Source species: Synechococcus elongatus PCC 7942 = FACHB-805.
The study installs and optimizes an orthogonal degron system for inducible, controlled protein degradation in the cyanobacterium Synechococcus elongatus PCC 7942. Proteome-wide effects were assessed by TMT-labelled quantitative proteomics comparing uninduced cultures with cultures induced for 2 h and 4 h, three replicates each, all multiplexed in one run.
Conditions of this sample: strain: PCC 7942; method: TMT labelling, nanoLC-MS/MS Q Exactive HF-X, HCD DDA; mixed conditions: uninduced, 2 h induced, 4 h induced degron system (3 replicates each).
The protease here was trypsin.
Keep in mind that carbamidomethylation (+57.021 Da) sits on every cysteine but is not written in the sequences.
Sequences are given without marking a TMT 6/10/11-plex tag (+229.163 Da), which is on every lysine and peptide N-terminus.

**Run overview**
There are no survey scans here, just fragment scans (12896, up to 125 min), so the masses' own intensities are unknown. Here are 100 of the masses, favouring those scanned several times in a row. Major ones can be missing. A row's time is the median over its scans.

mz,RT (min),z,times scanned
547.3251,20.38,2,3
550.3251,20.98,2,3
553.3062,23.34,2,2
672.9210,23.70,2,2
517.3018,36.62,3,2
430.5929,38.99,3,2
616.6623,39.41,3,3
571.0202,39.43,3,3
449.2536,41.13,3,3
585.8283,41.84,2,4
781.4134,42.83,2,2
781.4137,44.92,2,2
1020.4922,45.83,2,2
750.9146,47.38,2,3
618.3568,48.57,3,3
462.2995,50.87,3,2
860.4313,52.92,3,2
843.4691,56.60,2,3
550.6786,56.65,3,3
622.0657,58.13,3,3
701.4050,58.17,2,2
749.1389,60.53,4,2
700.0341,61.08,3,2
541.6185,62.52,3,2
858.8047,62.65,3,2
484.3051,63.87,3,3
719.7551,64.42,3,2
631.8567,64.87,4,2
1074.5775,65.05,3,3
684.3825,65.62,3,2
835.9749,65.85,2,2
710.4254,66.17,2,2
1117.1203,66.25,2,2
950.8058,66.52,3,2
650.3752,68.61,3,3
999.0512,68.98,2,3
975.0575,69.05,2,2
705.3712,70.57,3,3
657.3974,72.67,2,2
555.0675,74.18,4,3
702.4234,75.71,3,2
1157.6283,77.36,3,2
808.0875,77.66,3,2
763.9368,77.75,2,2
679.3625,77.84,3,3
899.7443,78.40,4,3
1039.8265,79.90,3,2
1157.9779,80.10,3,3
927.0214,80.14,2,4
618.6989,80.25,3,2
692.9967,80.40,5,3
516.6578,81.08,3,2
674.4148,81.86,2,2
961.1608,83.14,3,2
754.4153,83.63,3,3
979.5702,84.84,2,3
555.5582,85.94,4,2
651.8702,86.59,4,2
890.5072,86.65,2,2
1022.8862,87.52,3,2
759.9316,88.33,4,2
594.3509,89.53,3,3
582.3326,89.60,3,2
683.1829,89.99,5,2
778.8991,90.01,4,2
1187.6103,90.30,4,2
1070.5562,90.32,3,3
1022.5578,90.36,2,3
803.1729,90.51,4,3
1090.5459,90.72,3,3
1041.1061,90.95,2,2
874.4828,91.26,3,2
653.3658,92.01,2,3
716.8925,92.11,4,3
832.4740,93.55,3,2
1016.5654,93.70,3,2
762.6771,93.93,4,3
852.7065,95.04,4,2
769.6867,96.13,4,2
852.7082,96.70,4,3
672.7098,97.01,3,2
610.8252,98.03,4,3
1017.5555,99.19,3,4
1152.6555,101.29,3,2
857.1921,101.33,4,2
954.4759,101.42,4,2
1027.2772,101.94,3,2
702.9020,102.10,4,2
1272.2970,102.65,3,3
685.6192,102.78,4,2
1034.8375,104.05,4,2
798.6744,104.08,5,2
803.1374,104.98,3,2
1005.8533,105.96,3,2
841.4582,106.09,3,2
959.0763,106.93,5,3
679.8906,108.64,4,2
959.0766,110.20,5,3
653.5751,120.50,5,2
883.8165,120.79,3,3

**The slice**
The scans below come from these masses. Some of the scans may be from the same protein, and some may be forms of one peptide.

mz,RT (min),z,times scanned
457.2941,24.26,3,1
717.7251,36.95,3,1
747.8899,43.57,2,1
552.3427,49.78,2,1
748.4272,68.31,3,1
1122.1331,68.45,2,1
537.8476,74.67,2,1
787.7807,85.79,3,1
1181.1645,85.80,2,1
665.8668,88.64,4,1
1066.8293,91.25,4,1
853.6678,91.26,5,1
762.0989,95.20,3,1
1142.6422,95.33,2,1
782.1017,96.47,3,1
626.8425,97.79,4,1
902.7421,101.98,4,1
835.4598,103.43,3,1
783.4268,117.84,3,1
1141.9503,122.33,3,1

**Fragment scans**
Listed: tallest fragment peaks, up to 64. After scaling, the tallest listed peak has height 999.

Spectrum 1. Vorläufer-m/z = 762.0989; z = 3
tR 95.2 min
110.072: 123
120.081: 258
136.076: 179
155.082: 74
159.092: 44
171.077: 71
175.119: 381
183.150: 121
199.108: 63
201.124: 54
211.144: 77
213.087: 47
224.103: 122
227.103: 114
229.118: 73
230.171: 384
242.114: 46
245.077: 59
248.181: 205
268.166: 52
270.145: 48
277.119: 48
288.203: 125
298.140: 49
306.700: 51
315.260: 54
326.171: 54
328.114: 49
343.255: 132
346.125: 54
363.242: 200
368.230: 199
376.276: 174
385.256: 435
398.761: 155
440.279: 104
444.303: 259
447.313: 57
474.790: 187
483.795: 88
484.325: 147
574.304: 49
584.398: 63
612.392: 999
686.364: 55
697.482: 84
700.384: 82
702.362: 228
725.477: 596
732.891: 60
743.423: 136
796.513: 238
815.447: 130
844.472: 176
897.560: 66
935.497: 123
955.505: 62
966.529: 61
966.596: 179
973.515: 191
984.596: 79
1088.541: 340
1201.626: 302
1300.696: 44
Match: LTPAIATSVIDETMQVPLR (prob. 0.95)
Protein: TPM domain-containing protein (Synpcc7942_1329, Q31NL0)
Peaks accounted for: 175.119 [y(1)] | 183.150 [internal PL-CO] | 199.108 [internal TP] | 201.124 [internal ID-CO] | 211.144 [internal PL] | 229.118 [internal ID] | 230.171 [intact tag] | 245.077 [internal DE] | 270.145 [internal TPA] | 288.203 [y(2)] | 315.260 [a(1)] | 328.114 [internal DET-H2O] | 343.255 [b(1)] | 346.125 [internal DET] | 368.230 [y(3)-NH3] | 385.256 [y(3)] | 444.303 [b(2)] | 484.325 [y(4)] | 584.398 [a(4)] | 612.392 [b(4)] | 697.482 [a(5)] | 725.477 [b(5)] | 743.423 [y(6)] | 796.513 [b(6)] | 844.472 [y(7)] | 897.560 [b(7)] | 955.505 [y(8)-H2O] | 973.515 [y(8)] | 984.596 [b(8)] | 1088.541 [y(9)] | 1201.626 [y(10)] | 1300.696 [y(11)]

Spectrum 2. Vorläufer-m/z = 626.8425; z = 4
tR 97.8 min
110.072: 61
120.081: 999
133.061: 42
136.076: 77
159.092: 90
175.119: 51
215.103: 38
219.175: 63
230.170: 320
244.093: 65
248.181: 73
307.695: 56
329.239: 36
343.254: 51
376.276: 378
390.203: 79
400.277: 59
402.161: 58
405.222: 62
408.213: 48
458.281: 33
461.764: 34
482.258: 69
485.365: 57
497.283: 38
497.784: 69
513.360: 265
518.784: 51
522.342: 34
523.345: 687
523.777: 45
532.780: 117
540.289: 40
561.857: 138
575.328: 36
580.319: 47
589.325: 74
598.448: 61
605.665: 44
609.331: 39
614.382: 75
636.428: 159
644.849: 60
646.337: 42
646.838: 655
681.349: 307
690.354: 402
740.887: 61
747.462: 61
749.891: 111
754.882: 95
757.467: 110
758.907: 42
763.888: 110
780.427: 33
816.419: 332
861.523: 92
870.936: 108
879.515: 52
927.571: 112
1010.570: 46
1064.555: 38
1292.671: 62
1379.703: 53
Match: RLDYGETIDSFVDQLFK (prob. 0.99)
Protein: TPM domain-containing protein (Synpcc7942_1329, Q31NL0)
Peaks accounted for: 120.081 [imm. F] | 136.076 [imm. Y] | 215.103 [internal VD] | 230.170 [intact tag] | 244.093 [internal DQ] | 307.695 [b(3) 2+] | 376.276 [y(1)] | 482.258 [b(6) 2+] | 523.345 [y(2)] | 523.777 [b(7)-H2O 2+] | 532.780 [b(7) 2+] | 580.319 [b(8)-H2O 2+] | 589.325 [b(8) 2+] | 614.382 [b(3)] | 636.428 [y(3)] | 646.838 [b(9) 2+] | 681.349 [b(10)-H2O 2+] | 690.354 [b(10) 2+] | 747.462 [y(4)-NH3] | 754.882 [b(11)-H2O 2+] | 763.888 [b(11) 2+] | 870.936 [b(13) 2+] | 879.515 [y(5)] | 1064.555 [b(7)] | 1292.671 [b(9)] | 1379.703 [b(10)]

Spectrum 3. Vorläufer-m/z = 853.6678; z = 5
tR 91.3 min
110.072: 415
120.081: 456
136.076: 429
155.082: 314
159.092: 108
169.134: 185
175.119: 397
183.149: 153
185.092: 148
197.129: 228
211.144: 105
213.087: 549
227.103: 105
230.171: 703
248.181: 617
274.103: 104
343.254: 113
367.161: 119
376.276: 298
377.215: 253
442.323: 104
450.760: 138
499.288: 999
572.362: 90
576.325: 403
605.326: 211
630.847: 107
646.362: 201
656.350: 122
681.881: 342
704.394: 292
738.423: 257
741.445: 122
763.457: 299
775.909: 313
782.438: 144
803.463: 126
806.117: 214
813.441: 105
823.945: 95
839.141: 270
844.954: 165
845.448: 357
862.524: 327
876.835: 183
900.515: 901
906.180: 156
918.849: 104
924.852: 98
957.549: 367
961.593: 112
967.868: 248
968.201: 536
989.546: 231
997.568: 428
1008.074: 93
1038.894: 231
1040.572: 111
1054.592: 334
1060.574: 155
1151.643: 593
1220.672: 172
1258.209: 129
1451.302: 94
Match: QGNKYNQAILDASDRLVAVLSGEPDPGPPVVIDTTR (prob. 0.99)
Protein: TPM domain-containing protein (Synpcc7942_1329, Q31NL0)
Peaks accounted for: 136.076 [imm. Y] | 155.082 [internal PG] | 169.134 [internal PV-CO] | 175.119 [y(1)] | 185.092 [internal PD-CO] | 197.129 [internal PV] | 213.087 [internal PD] | 227.103 [internal EP] | 230.171 [intact tag] | 274.103 [internal DAS] | 367.161 [internal PDPG] | 377.215 [y(3)] | 450.760 [y(8) 2+] | 499.288 [y(9) 2+] | 576.325 [y(11) 2+] | 605.326 [y(5)] | 646.362 [b(7) 2+] | 681.881 [b(8) 2+] | 704.394 [y(6)] | 738.423 [b(9) 2+] | 782.438 [b(17) 3+] | 803.463 [y(7)] | 806.117 [b(18) 3+] | 839.141 [b(19) 3+] | 876.835 [b(20) 3+] | 900.515 [y(8)] | 924.852 [b(22) 3+] | 967.868 [b(23) 3+] | 968.201 [b(23) 3+ M+1] | 997.568 [y(9)] | 1054.592 [y(10)] | 1151.643 [y(11)] | 1220.672 [b(31) 3+] | 1258.209 [b(19) 2+] | 1451.302 [b(23) 2+]

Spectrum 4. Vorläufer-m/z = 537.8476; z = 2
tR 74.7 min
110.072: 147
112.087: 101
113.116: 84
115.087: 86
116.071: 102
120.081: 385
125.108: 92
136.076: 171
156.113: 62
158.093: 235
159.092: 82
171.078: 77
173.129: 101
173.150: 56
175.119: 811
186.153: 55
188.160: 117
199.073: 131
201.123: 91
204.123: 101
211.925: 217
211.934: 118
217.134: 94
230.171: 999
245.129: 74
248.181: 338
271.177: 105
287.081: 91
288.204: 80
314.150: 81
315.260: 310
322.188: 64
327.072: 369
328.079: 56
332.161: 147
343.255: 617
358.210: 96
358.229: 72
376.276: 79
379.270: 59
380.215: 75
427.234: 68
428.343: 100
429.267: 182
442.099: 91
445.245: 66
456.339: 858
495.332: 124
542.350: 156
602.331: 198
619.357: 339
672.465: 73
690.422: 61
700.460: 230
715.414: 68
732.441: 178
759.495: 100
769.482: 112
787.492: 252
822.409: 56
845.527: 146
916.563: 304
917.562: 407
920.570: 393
Match: LLPFSLR (prob. 0.99)
Protein: DUF3291 domain-containing protein (Synpcc7942_2103, Q31LD6)
Peaks accounted for: 112.087 [imm. R-NH3] | 120.081 [imm. F] | 158.093 [y(1)-NH3] | 173.129 [internal SL-CO] | 175.119 [y(1)] | 201.123 [internal SL] | 217.134 [internal PF-CO] | 230.171 [intact tag] | 245.129 [internal PF] | 271.177 [y(2)-NH3] | 288.204 [y(2)] | 314.150 [internal PFS-H2O] | 315.260 [a(1)] | 332.161 [internal PFS] | 343.255 [b(1)] | 358.210 [y(3)-NH3] | 428.343 [a(2)] | 445.245 [internal LPFS] | 456.339 [b(2)] | 602.331 [y(5)-NH3] | 619.357 [y(5)] | 672.465 [a(4)] | 700.460 [b(4)] | 715.414 [y(6)-NH3] | 732.441 [y(6)] | 759.495 [a(5)] | 769.482 [b(5)-H2O] | 787.492 [b(5)]

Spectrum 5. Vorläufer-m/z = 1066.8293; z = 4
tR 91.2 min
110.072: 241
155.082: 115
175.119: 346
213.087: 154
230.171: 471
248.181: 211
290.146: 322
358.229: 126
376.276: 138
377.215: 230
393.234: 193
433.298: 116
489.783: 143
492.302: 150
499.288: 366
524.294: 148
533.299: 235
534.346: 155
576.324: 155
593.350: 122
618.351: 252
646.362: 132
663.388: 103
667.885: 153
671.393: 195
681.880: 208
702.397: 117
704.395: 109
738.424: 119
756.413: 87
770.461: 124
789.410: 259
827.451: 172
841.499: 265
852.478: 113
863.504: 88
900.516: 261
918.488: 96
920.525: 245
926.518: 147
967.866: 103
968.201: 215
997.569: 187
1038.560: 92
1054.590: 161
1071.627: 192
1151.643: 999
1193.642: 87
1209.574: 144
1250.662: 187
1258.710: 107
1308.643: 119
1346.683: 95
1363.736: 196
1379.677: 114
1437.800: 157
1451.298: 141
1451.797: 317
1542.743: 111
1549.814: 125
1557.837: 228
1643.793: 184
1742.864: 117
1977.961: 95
The same neutral mass as scan 3, at another charge and at about the same time. The peaks in common include scan 3's y(3), y(6), y(8), y(9), y(9) 2+, y(10), y(11) and y(11) 2+.
Match: QGNKYNQAILDASDRLVAVLSGEPDPGPPVVIDTTR (prob. 0.90)
Protein: TPM domain-containing protein (Synpcc7942_1329, Q31NL0)
Peaks accounted for: 155.082 [internal PG] | 175.119 [y(1)] | 213.087 [internal PD] | 230.171 [intact tag] | 358.229 [b(1)] | 377.215 [y(3)] | 393.234 [y(7)-H2O 2+] | 499.288 [y(9) 2+] | 576.324 [y(11) 2+] | 646.362 [b(7) 2+] | 681.880 [b(8) 2+] | 704.395 [y(6)] | 738.424 [b(9) 2+] | 852.478 [b(11) 2+] | 900.516 [y(8)] | 967.866 [b(23) 3+] | 968.201 [b(23) 3+ M+1] | 997.569 [y(9)] | 1038.560 [b(25) 3+] | 1054.590 [y(10)] | 1151.643 [y(11)] | 1193.642 [y(23)-NH3 2+] | 1451.298 [b(23) 2+] | 1451.797 [b(23) 2+ M+1]

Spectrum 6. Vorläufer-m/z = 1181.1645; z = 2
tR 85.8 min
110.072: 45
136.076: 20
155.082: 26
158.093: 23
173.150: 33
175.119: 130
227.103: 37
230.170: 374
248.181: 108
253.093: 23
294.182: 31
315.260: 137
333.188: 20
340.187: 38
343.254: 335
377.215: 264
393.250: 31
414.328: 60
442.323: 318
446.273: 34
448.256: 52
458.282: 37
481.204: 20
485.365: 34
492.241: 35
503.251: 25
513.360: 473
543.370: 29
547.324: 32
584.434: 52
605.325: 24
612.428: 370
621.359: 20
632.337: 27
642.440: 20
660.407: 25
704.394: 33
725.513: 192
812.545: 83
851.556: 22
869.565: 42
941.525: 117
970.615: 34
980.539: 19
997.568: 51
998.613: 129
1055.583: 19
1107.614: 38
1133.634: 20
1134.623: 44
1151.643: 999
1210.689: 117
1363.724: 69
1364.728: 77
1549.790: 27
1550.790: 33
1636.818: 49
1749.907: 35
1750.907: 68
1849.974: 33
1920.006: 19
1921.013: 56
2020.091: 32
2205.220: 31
Compared with scan 5, this peptide measures about 1902.97 Da lighter. Shared peaks include scan 5's y(1), y(3), y(6), y(9) and y(11).
Match: LVAVLSGEPDPGPPVVIDTTR (prob. 0.99)
Protein: TPM domain-containing protein (Synpcc7942_1329, Q31NL0)
Peaks accounted for: 155.082 [internal PG] | 158.093 [y(1)-NH3] | 175.119 [y(1)] | 227.103 [internal EP] | 230.170 [intact tag] | 294.182 [internal PPV] | 315.260 [a(1)] | 343.254 [b(1)] | 377.215 [y(3)] | 393.250 [internal PPVV] | 414.328 [a(2)] | 442.323 [b(2)] | 448.256 [internal PGPPV] | 485.365 [a(3)] | 492.241 [y(4)] | 513.360 [b(3)] | 547.324 [internal PGPPVV] | 584.434 [a(4)] | 605.325 [y(5)] | 612.428 [b(4)] | 621.359 [internal PPVVID] | 704.394 [y(6)] | 725.513 [b(5)] | 812.545 [b(6)] | 851.556 [b(7)-H2O] | 869.565 [b(7)] | 970.615 [a(8)] | 980.539 [y(9)-NH3] | 997.568 [y(9)] | 998.613 [b(8)] | 1133.634 [y(11)-H2O] | 1134.623 [y(11)-NH3] | 1151.643 [y(11)] | 1210.689 [b(10)] | 1363.724 [y(13)] | 1364.728 [y(13) M+1] | 1549.790 [y(15)] | 1550.790 [y(15) M+1] | 1636.818 [y(16)] | 1749.907 [y(17)] | 1750.907 [y(17) M+1] | 1920.006 [y(19)]

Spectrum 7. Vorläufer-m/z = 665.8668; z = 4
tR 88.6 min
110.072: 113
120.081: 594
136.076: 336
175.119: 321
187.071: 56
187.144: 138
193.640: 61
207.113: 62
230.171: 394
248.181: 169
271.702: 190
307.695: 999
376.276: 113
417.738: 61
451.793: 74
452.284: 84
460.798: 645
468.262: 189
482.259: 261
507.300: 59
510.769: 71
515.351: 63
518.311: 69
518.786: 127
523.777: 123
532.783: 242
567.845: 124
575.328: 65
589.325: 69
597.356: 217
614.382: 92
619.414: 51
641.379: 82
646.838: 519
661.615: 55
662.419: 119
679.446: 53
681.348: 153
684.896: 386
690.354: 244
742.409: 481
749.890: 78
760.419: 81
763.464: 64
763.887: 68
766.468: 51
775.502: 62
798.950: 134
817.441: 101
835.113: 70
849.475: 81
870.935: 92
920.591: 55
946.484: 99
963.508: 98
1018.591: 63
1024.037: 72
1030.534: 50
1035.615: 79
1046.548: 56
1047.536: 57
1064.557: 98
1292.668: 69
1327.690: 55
Relative to scan 2, the neutral mass is about 156.10 Da heavier. Recurring here: scan 2's b(7), b(7) 2+, b(8) 2+, b(9), b(9) 2+, b(10) 2+, b(11) 2+ and b(13) 2+. Moved by the same mass: that scan's y(2) to 679.446 (y(3) here), y(5) to 1035.615 (y(6) here).
Match: RLDYGETIDSFVDQLFKR (prob. 0.99)
Protein: TPM domain-containing protein (Synpcc7942_1329, Q31NL0)
Peaks accounted for: 120.081 [imm. F] | 136.076 [imm. Y] | 175.119 [y(1)] | 187.071 [internal GE] | 193.640 [b(1) 2+] | 230.171 [intact tag] | 307.695 [b(3) 2+] | 417.738 [b(5) 2+] | 452.284 [y(5)-NH3 2+] | 460.798 [y(5) 2+] | 482.259 [b(6) 2+] | 515.351 [y(2)-NH3] | 518.311 [y(6) 2+] | 523.777 [b(7)-H2O 2+] | 532.783 [b(7) 2+] | 567.845 [y(7) 2+] | 589.325 [b(8) 2+] | 597.356 [b(3)-NH3] | 614.382 [b(3)] | 641.379 [y(8) 2+] | 646.838 [b(9) 2+] | 661.615 [prec-NH3 4+] | 662.419 [y(3)-NH3] | 679.446 [y(3)] | 681.348 [b(10)-H2O 2+] | 684.896 [y(9) 2+] | 690.354 [b(10) 2+] | 742.409 [y(10) 2+] | 760.419 [b(4)-NH3] | 763.887 [b(11) 2+] | 775.502 [y(4)-NH3] | 798.950 [y(11) 2+] | 817.441 [b(5)-NH3] | 849.475 [y(12) 2+] | 870.935 [b(13) 2+] | 920.591 [y(5)] | 946.484 [b(6)-NH3] | 963.508 [b(6)] | 1018.591 [y(6)-NH3] | 1024.037 [y(15) 2+] | 1035.615 [y(6)] | 1046.548 [b(7)-H2O] | 1047.536 [b(7)-NH3] | 1064.557 [b(7)] | 1292.668 [b(9)]

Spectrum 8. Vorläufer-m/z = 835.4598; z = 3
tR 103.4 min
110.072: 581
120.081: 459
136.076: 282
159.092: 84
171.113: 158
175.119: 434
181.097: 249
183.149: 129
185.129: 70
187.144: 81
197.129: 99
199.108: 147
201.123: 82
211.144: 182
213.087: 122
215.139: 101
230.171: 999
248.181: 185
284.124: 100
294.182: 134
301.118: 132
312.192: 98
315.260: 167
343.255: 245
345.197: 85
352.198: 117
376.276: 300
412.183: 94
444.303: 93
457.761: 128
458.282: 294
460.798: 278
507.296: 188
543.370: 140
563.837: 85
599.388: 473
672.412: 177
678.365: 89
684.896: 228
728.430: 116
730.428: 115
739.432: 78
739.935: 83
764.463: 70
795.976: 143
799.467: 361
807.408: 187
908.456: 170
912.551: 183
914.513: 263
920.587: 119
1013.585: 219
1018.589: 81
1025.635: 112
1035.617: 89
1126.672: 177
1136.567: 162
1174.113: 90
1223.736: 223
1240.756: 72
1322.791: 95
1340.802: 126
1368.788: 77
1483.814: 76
Against scan 7, the neutral mass is about 156.08 Da lighter. Shared peaks include scan 7's y(1), y(5), y(5) 2+, y(6) and y(9) 2+. Shifted by that mass: that scan's b(6) to 807.408 (b(5) here), b(7) to 908.456 (b(6) here), b(9) to 1136.567 (b(8) here).
Match: LDYGETIDSFVDQLFKR (prob. 0.90)
Protein: TPM domain-containing protein (Synpcc7942_1329, Q31NL0)
Peaks accounted for: 120.081 [imm. F] | 136.076 [imm. Y] | 175.119 [y(1)] | 230.171 [intact tag] | 315.260 [a(1)] | 343.255 [b(1)] | 458.282 [b(2)] | 460.798 [y(5) 2+] | 678.365 [b(4)] | 684.896 [y(9) 2+] | 807.408 [b(5)] | 908.456 [b(6)] | 920.587 [y(5)] | 1018.589 [y(6)-NH3] | 1035.617 [y(6)] | 1136.567 [b(8)] | 1368.788 [y(9)] | 1483.814 [y(10)]
Probably co-isolated: LTVEQNVILTHIPDAQLPTLLAEPLLTR (4+), giving 444.303 [b(2)] | 543.370 [b(3)] | 599.388 [y(5)] | 672.412 [b(4)] | 728.430 [y(6)] | 799.467 [y(7)] | 912.551 [y(8)] | 914.513 [b(6)] | 1013.585 [b(7)] | 1025.635 [y(9)] | 1126.672 [b(8)] | 1223.736 [y(11)] | 1340.802 [b(10)]

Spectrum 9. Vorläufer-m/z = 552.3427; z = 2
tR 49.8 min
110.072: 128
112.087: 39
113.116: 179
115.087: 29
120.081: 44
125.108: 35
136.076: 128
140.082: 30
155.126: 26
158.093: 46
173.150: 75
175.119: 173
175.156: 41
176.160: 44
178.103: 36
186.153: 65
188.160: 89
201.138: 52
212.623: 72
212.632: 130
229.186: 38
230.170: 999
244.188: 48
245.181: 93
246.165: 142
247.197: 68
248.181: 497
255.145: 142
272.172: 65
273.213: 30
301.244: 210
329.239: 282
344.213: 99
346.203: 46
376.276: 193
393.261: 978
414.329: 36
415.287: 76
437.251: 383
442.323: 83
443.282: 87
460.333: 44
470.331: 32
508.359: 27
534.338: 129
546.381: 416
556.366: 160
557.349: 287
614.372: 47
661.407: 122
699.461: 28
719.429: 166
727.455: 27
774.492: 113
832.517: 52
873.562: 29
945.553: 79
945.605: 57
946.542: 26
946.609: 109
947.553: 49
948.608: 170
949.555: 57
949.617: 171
Match: NVLYLPR (prob. 0.99)
Protein: DUF3291 domain-containing protein (Synpcc7942_2103, Q31LD6)
Peaks accounted for: 112.087 [imm. R-NH3] | 136.076 [imm. Y] | 158.093 [y(1)-NH3] | 175.119 [y(1)] | 230.170 [intact tag] | 255.145 [y(2)-NH3] | 272.172 [y(2)] | 344.213 [b(1)] | 415.287 [a(2)] | 443.282 [b(2)] | 556.366 [b(3)] | 661.407 [y(5)] | 719.429 [b(4)] | 832.517 [b(5)]

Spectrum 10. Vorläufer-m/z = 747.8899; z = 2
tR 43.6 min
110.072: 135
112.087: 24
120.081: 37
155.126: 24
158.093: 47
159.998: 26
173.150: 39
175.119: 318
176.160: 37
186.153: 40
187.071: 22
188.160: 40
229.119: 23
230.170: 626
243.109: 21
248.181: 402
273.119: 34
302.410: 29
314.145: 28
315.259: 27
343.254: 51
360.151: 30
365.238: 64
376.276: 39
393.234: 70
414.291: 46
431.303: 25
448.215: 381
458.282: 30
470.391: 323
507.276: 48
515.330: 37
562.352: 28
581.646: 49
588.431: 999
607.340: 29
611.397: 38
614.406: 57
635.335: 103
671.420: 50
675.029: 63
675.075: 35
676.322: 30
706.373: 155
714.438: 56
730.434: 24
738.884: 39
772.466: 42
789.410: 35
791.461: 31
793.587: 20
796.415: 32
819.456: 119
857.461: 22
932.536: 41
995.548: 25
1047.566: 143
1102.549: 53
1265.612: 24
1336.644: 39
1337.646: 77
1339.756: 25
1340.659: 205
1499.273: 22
Match: YNQAILDASDR (prob. 0.99)
Protein: TPM domain-containing protein (Synpcc7942_1329, Q31NL0)
Peaks accounted for: 112.087 [imm. R-NH3] | 158.093 [y(1)-NH3] | 175.119 [y(1)] | 230.170 [intact tag] | 273.119 [y(2)-NH3] | 314.145 [internal NQA] | 360.151 [y(3)-NH3] | 365.238 [a(1)] | 393.234 [b(1)] | 448.215 [y(4)] | 507.276 [b(2)] | 607.340 [a(3)] | 635.335 [b(3)] | 676.322 [y(6)] | 706.373 [b(4)] | 738.884 [prec-H2O 2+] | 789.410 [y(7)] | 791.461 [a(5)] | 819.456 [b(5)] | 932.536 [b(6)] | 1047.566 [b(7)] | 1102.549 [y(10)]

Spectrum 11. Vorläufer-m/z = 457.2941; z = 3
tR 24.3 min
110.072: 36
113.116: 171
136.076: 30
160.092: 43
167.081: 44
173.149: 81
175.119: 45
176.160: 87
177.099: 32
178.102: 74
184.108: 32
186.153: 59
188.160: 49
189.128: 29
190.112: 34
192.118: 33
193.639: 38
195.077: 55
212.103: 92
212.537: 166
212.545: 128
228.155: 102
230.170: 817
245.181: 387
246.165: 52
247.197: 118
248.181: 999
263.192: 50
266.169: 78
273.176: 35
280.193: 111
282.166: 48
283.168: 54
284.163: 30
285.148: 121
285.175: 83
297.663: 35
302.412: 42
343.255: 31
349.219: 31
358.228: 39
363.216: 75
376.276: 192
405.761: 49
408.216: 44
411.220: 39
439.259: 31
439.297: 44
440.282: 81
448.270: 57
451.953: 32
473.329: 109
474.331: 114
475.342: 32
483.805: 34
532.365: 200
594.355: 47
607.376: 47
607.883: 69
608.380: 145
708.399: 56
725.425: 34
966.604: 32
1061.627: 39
Match: RAPGNLGVK (prob. 0.90)
Protein: DUF3291 domain-containing protein (Synpcc7942_2103, Q31LD6)
Peaks accounted for: 193.639 [b(1) 2+] | 230.170 [intact tag] | 363.216 [b(5) 2+] | 376.276 [y(1)] | 439.259 [b(7)-H2O 2+] | 439.297 [b(2)-H2O] | 440.282 [b(2)-NH3] | 448.270 [b(7) 2+] | 475.342 [y(2)] | 532.365 [y(3)] | 594.355 [b(4)-NH3] | 708.399 [b(5)-NH3] | 725.425 [b(5)]

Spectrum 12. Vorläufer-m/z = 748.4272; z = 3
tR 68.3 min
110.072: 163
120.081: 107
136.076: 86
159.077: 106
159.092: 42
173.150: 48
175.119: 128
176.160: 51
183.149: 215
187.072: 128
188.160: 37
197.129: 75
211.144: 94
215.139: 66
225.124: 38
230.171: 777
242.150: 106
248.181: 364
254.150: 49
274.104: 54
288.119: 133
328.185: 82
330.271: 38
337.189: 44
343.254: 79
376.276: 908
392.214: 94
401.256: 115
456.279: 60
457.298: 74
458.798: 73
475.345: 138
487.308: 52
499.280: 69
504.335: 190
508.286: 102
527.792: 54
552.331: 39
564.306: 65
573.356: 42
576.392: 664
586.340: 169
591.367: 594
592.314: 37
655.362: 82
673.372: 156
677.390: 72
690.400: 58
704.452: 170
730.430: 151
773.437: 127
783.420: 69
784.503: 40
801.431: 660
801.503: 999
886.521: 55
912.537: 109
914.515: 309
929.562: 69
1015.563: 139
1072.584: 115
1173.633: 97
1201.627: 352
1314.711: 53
Match: INESQLTGELQPLSQK (prob. 0.99)
Protein: TPM domain-containing protein (Synpcc7942_1329, Q31NL0)
Peaks accounted for: 159.077 [internal TG] | 183.149 [internal PL-CO] | 187.072 [internal GE] | 197.129 [internal LT-H2O] | 211.144 [internal PL] | 215.139 [internal LT] | 230.171 [intact tag] | 242.150 [internal QL] | 288.119 [internal TGE] | 343.254 [b(1)] | 376.276 [y(1)] | 401.256 [y(5) 2+] | 456.279 [y(6)-H2O 2+] | 457.298 [b(2)] | 487.308 [y(2)-NH3] | 504.335 [y(2)] | 573.356 [y(3)-H2O] | 586.340 [b(3)] | 591.367 [y(3)] | 655.362 [b(4)-H2O] | 673.372 [b(4)] | 704.452 [y(4)] | 773.437 [a(5)] | 783.420 [b(5)-H2O] | 801.431 [b(5)] | 801.503 [y(5)] | 886.521 [a(6)] | 912.537 [y(6)-NH3] | 914.515 [b(6)] | 929.562 [y(6)] | 1015.563 [b(7)] | 1072.584 [b(8)] | 1173.633 [a(9)] | 1201.627 [b(9)] | 1314.711 [b(10)]

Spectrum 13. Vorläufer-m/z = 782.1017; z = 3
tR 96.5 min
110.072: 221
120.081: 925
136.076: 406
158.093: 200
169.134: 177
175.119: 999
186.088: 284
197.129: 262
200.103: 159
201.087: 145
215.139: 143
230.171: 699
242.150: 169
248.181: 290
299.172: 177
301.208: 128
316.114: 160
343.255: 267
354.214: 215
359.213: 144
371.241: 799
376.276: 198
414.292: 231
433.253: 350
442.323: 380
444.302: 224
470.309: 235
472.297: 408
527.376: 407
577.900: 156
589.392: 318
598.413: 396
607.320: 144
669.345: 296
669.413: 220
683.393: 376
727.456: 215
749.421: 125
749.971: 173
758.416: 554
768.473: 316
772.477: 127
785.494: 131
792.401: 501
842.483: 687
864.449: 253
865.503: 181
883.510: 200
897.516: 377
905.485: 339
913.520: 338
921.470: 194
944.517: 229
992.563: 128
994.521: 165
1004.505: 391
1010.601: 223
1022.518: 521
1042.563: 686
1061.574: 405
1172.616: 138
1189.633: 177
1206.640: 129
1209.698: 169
Match: LVFCDGTIAQLEGQLVPVR (prob. 0.99)
Protein: tRNA-2-methylthio-N(6)-dimethylallyladenosine synthase (miaB, Q31KL5)
Peaks accounted for: 120.081 [imm. F] | 158.093 [y(1)-NH3] | 175.119 [y(1)] | 230.171 [intact tag] | 299.172 [internal GQL] | 343.255 [b(1)] | 354.214 [y(3)-NH3] | 371.241 [y(3)] | 442.323 [b(2)] | 470.309 [y(4)] | 589.392 [b(3)] | 749.421 [b(4)] | 768.473 [y(7)] | 864.449 [b(5)] | 897.516 [y(8)] | 921.470 [b(6)] | 994.521 [a(7)] | 1004.505 [b(7)-H2O] | 1010.601 [y(9)] | 1022.518 [b(7)] | 1206.640 [b(9)] | 1209.698 [y(11)]

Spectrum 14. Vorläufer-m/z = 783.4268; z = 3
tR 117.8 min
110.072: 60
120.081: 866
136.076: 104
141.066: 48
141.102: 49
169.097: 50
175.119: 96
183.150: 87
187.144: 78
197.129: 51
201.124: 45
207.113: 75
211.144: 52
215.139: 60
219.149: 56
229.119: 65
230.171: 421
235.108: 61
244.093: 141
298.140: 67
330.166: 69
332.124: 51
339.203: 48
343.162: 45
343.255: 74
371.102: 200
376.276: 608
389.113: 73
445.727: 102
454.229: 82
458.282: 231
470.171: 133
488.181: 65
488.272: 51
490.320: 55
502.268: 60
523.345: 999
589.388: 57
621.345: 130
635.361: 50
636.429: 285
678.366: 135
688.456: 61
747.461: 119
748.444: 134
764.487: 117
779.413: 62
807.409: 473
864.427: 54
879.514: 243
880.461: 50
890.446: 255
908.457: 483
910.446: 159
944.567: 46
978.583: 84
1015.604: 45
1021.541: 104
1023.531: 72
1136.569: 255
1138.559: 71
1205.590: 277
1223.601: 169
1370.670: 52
Against scan 2, the neutral mass is about 156.08 Da lighter. Recurring here: that scan's y(1), y(2), y(3) and y(5). Shifted by that mass: that scan's b(7) to 908.457 (b(6) here), b(9) to 1136.569 (b(8) here), b(10) to 1223.601 (b(9) here).
Match: LDYGETIDSFVDQLFK (prob. 0.90)
Protein: TPM domain-containing protein (Synpcc7942_1329, Q31NL0)
Peaks accounted for: 120.081 [imm. F] | 136.076 [imm. Y] | 187.144 [internal TI-CO] | 197.129 [internal TI-H2O] | 201.124 [internal ID-CO] | 207.113 [internal SF-CO] | 215.139 [internal TI] | 229.119 [internal ID] | 230.171 [intact tag] | 235.108 [internal SF] | 244.093 [internal DQ] | 330.166 [internal TID] | 343.162 [internal VDQ] | 343.255 [b(1)] | 376.276 [y(1)] | 458.282 [b(2)] | 523.345 [y(2)] | 621.345 [b(3)] | 636.429 [y(3)] | 678.366 [b(4)] | 747.461 [y(4)-NH3] | 764.487 [y(4)] | 779.413 [a(5)] | 807.409 [b(5)] | 879.514 [y(5)] | 880.461 [a(6)] | 890.446 [b(6)-H2O] | 908.457 [b(6)] | 978.583 [y(6)] | 1021.541 [b(7)] | 1136.569 [b(8)] | 1205.590 [b(9)-H2O] | 1223.601 [b(9)] | 1370.670 [b(10)]

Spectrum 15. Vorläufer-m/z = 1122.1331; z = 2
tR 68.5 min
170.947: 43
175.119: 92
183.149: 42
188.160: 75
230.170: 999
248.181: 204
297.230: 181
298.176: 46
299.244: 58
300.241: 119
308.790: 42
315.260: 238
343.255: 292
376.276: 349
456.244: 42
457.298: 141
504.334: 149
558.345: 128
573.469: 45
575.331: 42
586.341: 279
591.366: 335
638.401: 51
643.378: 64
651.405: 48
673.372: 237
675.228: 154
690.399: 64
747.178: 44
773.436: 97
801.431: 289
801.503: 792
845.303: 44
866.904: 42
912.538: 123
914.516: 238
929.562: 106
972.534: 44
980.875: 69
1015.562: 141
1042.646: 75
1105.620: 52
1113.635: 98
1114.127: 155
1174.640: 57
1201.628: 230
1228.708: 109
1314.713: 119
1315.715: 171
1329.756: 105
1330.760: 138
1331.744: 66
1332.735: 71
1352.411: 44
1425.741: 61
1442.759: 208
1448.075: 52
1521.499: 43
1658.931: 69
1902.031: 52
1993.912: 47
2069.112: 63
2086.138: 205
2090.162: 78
Same neutral mass as scan 12, at another charge and at about the same time. Recurring here: that scan's b(7), b(9), b(10), y(1), y(2), y(3), y(5) and y(6).
Match: INESQLTGELQPLSQK (prob. 0.99)
Protein: TPM domain-containing protein (Synpcc7942_1329, Q31NL0)
Peaks accounted for: 230.170 [intact tag] | 298.176 [internal PLS] | 315.260 [a(1)] | 343.255 [b(1)] | 376.276 [y(1)] | 457.298 [b(2)] | 504.334 [y(2)] | 558.345 [a(3)] | 586.341 [b(3)] | 591.366 [y(3)] | 673.372 [b(4)] | 773.436 [a(5)] | 801.431 [b(5)] | 801.503 [y(5)] | 912.538 [y(6)-NH3] | 914.516 [b(6)] | 929.562 [y(6)] | 1015.562 [b(7)] | 1042.646 [y(7)] | 1201.628 [b(9)] | 1228.708 [y(9)] | 1314.713 [b(10)] | 1315.715 [b(10) M+1] | 1329.756 [y(10)] | 1330.760 [y(10) M+1] | 1425.741 [b(11)-NH3] | 1442.759 [b(11)]

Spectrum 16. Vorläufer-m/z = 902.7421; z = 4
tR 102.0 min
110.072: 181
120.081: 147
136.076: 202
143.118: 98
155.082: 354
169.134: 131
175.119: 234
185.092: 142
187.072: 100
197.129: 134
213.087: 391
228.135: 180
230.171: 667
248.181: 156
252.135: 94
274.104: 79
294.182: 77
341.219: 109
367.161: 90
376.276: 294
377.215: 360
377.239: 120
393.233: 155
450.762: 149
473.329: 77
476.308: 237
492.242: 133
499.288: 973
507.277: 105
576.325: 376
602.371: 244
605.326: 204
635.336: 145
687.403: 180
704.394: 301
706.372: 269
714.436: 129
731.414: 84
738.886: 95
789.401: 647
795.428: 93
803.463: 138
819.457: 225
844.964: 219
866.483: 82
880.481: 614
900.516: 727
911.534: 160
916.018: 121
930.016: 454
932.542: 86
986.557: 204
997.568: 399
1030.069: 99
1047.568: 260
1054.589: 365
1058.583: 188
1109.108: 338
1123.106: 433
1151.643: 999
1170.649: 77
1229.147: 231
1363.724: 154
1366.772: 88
Compared with scan 5, this peptide measures about 656.35 Da lighter. The peaks in common include scan 5's y(3), y(6), y(8), y(9), y(9) 2+, y(10), y(11) and y(11) 2+. Shifted by that mass, divided by the ion's charge: that scan's b(23) 2+ to 1123.106 (b(19) 2+ here).
Match: YNQAILDASDRLVAVLSGEPDPGPPVVIDTTR (prob. 0.99)
Protein: TPM domain-containing protein (Synpcc7942_1329, Q31NL0)
Peaks accounted for: 136.076 [imm. Y] | 155.082 [internal PG] | 169.134 [internal PV-CO] | 175.119 [y(1)] | 185.092 [internal PD-CO] | 187.072 [internal DA] | 197.129 [internal PV] | 213.087 [internal PD] | 230.171 [intact tag] | 252.135 [internal PGP] | 274.104 [internal DAS] | 294.182 [internal PPV] | 367.161 [internal PDPG] | 377.215 [y(3)] | 393.233 [b(1)] | 450.762 [y(8) 2+] | 492.242 [y(4)] | 499.288 [y(9) 2+] | 507.277 [b(2)] | 576.325 [y(11) 2+] | 605.326 [y(5)] | 635.336 [b(3)] | 704.394 [y(6)] | 706.372 [b(4)] | 738.886 [b(11) 2+] | 795.428 [b(12) 2+] | 803.463 [y(7)] | 819.457 [b(5)] | 844.964 [b(13) 2+] | 880.481 [b(14) 2+] | 900.516 [y(8)] | 930.016 [b(15) 2+] | 932.542 [b(6)] | 986.557 [b(16) 2+] | 997.568 [y(9)] | 1030.069 [b(17) 2+] | 1047.568 [b(7)] | 1054.589 [y(10)] | 1058.583 [b(18) 2+] | 1123.106 [b(19) 2+] | 1151.643 [y(11)] | 1229.147 [b(21) 2+] | 1363.724 [y(13)]

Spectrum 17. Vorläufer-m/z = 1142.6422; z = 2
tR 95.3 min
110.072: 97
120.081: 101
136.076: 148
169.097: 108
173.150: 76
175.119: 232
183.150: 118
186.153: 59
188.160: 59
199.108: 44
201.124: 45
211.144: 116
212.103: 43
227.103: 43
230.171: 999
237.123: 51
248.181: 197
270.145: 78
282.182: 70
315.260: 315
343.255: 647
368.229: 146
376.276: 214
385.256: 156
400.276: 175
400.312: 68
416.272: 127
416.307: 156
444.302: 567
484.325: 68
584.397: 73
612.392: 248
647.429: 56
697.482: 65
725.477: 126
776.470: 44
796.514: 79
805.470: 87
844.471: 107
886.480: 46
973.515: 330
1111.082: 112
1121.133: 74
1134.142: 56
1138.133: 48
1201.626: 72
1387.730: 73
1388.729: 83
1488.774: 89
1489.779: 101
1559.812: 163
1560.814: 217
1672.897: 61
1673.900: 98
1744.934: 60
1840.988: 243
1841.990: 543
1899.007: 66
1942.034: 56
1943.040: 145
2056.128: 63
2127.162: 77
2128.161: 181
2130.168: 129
The same neutral mass as scan 1, in a different charge state and at about the same time. Recurring here: that scan's b(5), b(6), y(1), y(3), y(4), y(7), y(8) and y(10).
Match: LTPAIATSVIDETMQVPLR (prob. 0.99)
Protein: TPM domain-containing protein (Synpcc7942_1329, Q31NL0)
Peaks accounted for: 169.097 [internal PA] | 175.119 [y(1)] | 183.150 [internal PL-CO] | 199.108 [internal TP] | 211.144 [internal PL] | 230.171 [intact tag] | 270.145 [internal TPA] | 282.182 [internal PAI] | 315.260 [a(1)] | 343.255 [b(1)] | 368.229 [y(3)-NH3] | 385.256 [y(3)] | 416.307 [a(2)] | 444.302 [b(2)] | 484.325 [y(4)] | 584.397 [a(4)] | 612.392 [b(4)] | 697.482 [a(5)] | 725.477 [b(5)] | 796.514 [b(6)] | 844.471 [y(7)] | 973.515 [y(8)] | 1201.626 [y(10)] | 1387.730 [y(12)] | 1388.729 [y(12) M+1] | 1488.774 [y(13)] | 1489.779 [y(13) M+1] | 1559.812 [y(14)] | 1560.814 [y(14) M+1] | 1672.897 [b(14)] | 1673.900 [b(14) M+1] | 1840.988 [y(17)] | 1942.034 [y(18)]

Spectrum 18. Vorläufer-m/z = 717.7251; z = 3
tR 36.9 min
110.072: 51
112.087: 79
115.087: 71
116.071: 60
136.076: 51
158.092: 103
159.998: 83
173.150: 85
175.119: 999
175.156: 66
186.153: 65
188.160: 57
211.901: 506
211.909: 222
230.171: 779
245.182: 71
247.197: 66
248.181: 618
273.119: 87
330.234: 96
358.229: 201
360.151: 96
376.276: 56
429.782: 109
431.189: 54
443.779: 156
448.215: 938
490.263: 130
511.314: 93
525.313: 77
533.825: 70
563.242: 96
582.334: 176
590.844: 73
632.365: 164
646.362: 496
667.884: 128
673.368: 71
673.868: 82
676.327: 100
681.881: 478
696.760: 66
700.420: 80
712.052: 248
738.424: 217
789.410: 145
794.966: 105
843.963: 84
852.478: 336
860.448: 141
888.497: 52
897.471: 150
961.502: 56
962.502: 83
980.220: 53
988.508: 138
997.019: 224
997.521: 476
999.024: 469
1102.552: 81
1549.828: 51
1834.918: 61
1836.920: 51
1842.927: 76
Relative to scan 10, this peptide measures about 656.39 Da heavier. Shared peaks include scan 10's y(1), y(4), y(6), y(7) and y(10).
Match: QGNKYNQAILDASDR (prob. 0.99)
Protein: TPM domain-containing protein (Synpcc7942_1329, Q31NL0)
Peaks accounted for: 112.087 [imm. R-NH3] | 136.076 [imm. Y] | 158.092 [y(1)-NH3] | 175.119 [y(1)] | 230.171 [intact tag] | 273.119 [y(2)-NH3] | 330.234 [a(1)] | 358.229 [b(1)] | 360.151 [y(3)-NH3] | 431.189 [y(4)-NH3] | 443.779 [b(4) 2+] | 448.215 [y(4)] | 525.313 [b(5) 2+] | 563.242 [y(5)] | 582.334 [b(6) 2+] | 646.362 [b(7) 2+] | 673.368 [b(8)-NH3 2+] | 673.868 [b(8)-NH3 2+ M+1] | 676.327 [y(6)] | 681.881 [b(8) 2+] | 712.052 [prec-NH3 3+] | 738.424 [b(9) 2+] | 789.410 [y(7)] | 794.966 [b(10) 2+] | 843.963 [b(11)-NH3 2+] | 852.478 [b(11) 2+] | 860.448 [y(8)] | 897.471 [y(14) 2+] | 988.508 [y(9)] | 1102.552 [y(10)]

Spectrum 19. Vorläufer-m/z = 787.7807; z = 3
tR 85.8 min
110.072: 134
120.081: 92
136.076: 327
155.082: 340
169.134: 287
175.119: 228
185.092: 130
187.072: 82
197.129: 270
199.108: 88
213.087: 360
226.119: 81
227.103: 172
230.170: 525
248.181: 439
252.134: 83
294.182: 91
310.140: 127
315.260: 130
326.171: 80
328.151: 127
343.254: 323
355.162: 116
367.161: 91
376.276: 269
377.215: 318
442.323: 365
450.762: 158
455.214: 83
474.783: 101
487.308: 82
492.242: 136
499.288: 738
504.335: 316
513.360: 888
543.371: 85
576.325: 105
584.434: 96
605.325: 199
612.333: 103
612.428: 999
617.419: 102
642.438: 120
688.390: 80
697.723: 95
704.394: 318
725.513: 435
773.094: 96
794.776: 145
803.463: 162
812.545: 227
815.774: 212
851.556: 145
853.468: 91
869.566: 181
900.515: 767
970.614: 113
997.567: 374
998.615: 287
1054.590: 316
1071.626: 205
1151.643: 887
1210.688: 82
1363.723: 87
The same neutral mass as scan 6, at another charge and at about the same time. The peaks in common include scan 6's y(1), y(3), y(4), y(5), y(6), y(9), y(11) and y(13).
Match: LVAVLSGEPDPGPPVVIDTTR (prob. 0.99)
Protein: TPM domain-containing protein (Synpcc7942_1329, Q31NL0)
Peaks accounted for: 155.082 [internal PG] | 169.134 [internal PV-CO] | 175.119 [y(1)] | 185.092 [internal PD-CO] | 187.072 [internal GE] | 197.129 [internal PV] | 199.108 [internal EP-CO] | 213.087 [internal PD] | 227.103 [internal EP] | 230.170 [intact tag] | 252.134 [internal PGP] | 294.182 [internal PPV] | 310.140 [internal PDP] | 315.260 [a(1)] | 343.254 [b(1)] | 367.161 [internal PDPG] | 377.215 [y(3)] | 442.323 [b(2)] | 450.762 [y(8) 2+] | 492.242 [y(4)] | 499.288 [y(9) 2+] | 513.360 [b(3)] | 576.325 [y(11) 2+] | 584.434 [a(4)] | 605.325 [y(5)] | 612.428 [b(4)] | 704.394 [y(6)] | 725.513 [b(5)] | 803.463 [y(7)] | 812.545 [b(6)] | 851.556 [b(7)-H2O] | 869.566 [b(7)] | 900.515 [y(8)] | 970.614 [a(8)] | 997.567 [y(9)] | 998.615 [b(8)] | 1054.590 [y(10)] | 1151.643 [y(11)] | 1210.688 [b(10)] | 1363.723 [y(13)]

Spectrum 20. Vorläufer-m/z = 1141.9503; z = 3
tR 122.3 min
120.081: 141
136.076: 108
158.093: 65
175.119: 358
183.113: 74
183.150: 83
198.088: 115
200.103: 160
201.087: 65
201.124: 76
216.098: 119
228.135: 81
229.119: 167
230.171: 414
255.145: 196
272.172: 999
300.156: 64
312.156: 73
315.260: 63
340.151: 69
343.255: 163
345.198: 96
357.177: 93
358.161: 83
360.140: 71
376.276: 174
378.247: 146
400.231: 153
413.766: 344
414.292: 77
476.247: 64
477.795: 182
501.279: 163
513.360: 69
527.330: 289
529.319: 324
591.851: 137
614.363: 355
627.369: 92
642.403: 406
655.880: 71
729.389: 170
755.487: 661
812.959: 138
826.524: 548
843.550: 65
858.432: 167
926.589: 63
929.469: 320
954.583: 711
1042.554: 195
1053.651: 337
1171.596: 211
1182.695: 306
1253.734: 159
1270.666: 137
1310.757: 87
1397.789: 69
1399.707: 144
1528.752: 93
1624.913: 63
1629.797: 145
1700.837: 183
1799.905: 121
Match: LADLLAQVEAGSQVVATEEVEIAEDITQPR (prob. 0.90)
Protein: tRNA-2-methylthio-N(6)-dimethylallyladenosine synthase (miaB, Q31KL5)
Peaks accounted for: 158.093 [y(1)-NH3] | 175.119 [y(1)] | 198.088 [internal SQ-H2O] | 200.103 [internal AQ] | 201.087 [internal EA] | 201.124 [internal DL-CO] | 216.098 [internal SQ] | 228.135 [internal QV] | 229.119 [internal DL] | 230.171 [intact tag] | 255.145 [y(2)-NH3] | 272.172 [y(2)] | 300.156 [internal ADL] | 315.260 [a(1)] | 340.151 [internal EEV-H2O] | 343.255 [b(1)] | 357.177 [internal QVE] | 358.161 [internal EEV] | 360.140 [internal TEE] | 400.231 [y(3)] | 414.292 [b(2)] | 501.279 [y(4)] | 529.319 [b(3)] | 614.363 [y(5)] | 642.403 [b(4)] | 729.389 [y(6)] | 755.487 [b(5)] | 826.524 [b(6)] | 858.432 [y(7)] | 926.589 [a(7)] | 929.469 [y(8)] | 954.583 [b(7)] | 1042.554 [y(9)] | 1053.651 [b(8)] | 1171.596 [y(10)] | 1182.695 [b(9)] | 1253.734 [b(10)] | 1270.666 [y(11)] | 1310.757 [b(11)] | 1397.789 [b(12)] | 1399.707 [y(12)] | 1528.752 [y(13)] | 1624.913 [b(14)] | 1629.797 [y(14)] | 1700.837 [y(15)] | 1799.905 [y(16)]

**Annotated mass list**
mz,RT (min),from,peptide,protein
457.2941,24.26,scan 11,RAPGNLGVK,DUF3291 domain-containing protein (Q31LD6)
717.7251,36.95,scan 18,QGNKYNQAILDASDR,TPM domain-containing protein (Q31NL0)
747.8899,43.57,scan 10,YNQAILDASDR,TPM domain-containing protein (Q31NL0)
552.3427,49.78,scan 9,NVLYLPR,DUF3291 domain-containing protein (Q31LD6)
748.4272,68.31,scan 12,INESQLTGELQPLSQK,TPM domain-containing protein (Q31NL0)
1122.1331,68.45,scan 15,INESQLTGELQPLSQK,TPM domain-containing protein (Q31NL0)
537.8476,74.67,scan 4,LLPFSLR,DUF3291 domain-containing protein (Q31LD6)
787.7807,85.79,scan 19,LVAVLSGEPDPGPPVVIDTTR,TPM domain-containing protein (Q31NL0)
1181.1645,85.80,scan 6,LVAVLSGEPDPGPPVVIDTTR,TPM domain-containing protein (Q31NL0)
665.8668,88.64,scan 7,RLDYGETIDSFVDQLFKR,TPM domain-containing protein (Q31NL0)
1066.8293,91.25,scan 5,QGNKYNQAILDASDRLVAVLSGEPDPGPPVVIDTTR,TPM domain-containing protein (Q31NL0)
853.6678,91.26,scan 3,QGNKYNQAILDASDRLVAVLSGEPDPGPPVVIDTTR,TPM domain-containing protein (Q31NL0)
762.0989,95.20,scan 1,LTPAIATSVIDETMQVPLR,TPM domain-containing protein (Q31NL0)
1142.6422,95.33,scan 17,LTPAIATSVIDETMQVPLR,TPM domain-containing protein (Q31NL0)
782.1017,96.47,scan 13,LVFCDGTIAQLEGQLVPVR,miaB
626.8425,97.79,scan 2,RLDYGETIDSFVDQLFK,TPM domain-containing protein (Q31NL0)
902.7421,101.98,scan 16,YNQAILDASDRLVAVLSGEPDPGPPVVIDTTR,TPM domain-containing protein (Q31NL0)
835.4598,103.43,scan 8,LDYGETIDSFVDQLFKR,TPM domain-containing protein (Q31NL0)
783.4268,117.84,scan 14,LDYGETIDSFVDQLFK,TPM domain-containing protein (Q31NL0)
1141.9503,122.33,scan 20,LADLLAQVEAGSQVVATEEVEIAEDITQPR,miaB

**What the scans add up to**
- Scans 1, 2, 3, 5, 6, 7, 8, 10, 12, 14, 15, 16, 17, 18 and 19: 11 peptides of TPM domain-containing protein (Synpcc7942_1329, Q31NL0). These scans cover residues 33-48, 60-77 and 112-166 of its 208 residues.
- Scans 4, 9 and 11: 3 peptides of DUF3291 domain-containing protein (Synpcc7942_2103, Q31LD6). These scans cover residues 13-26 and 33-41 of its 134 residues.
- Scans 13 and 20: 2 peptides of tRNA-2-methylthio-N(6)-dimethylallyladenosine synthase (miaB, Q31KL5). These scans cover residues 112-141 and 413-431 of its 452 residues.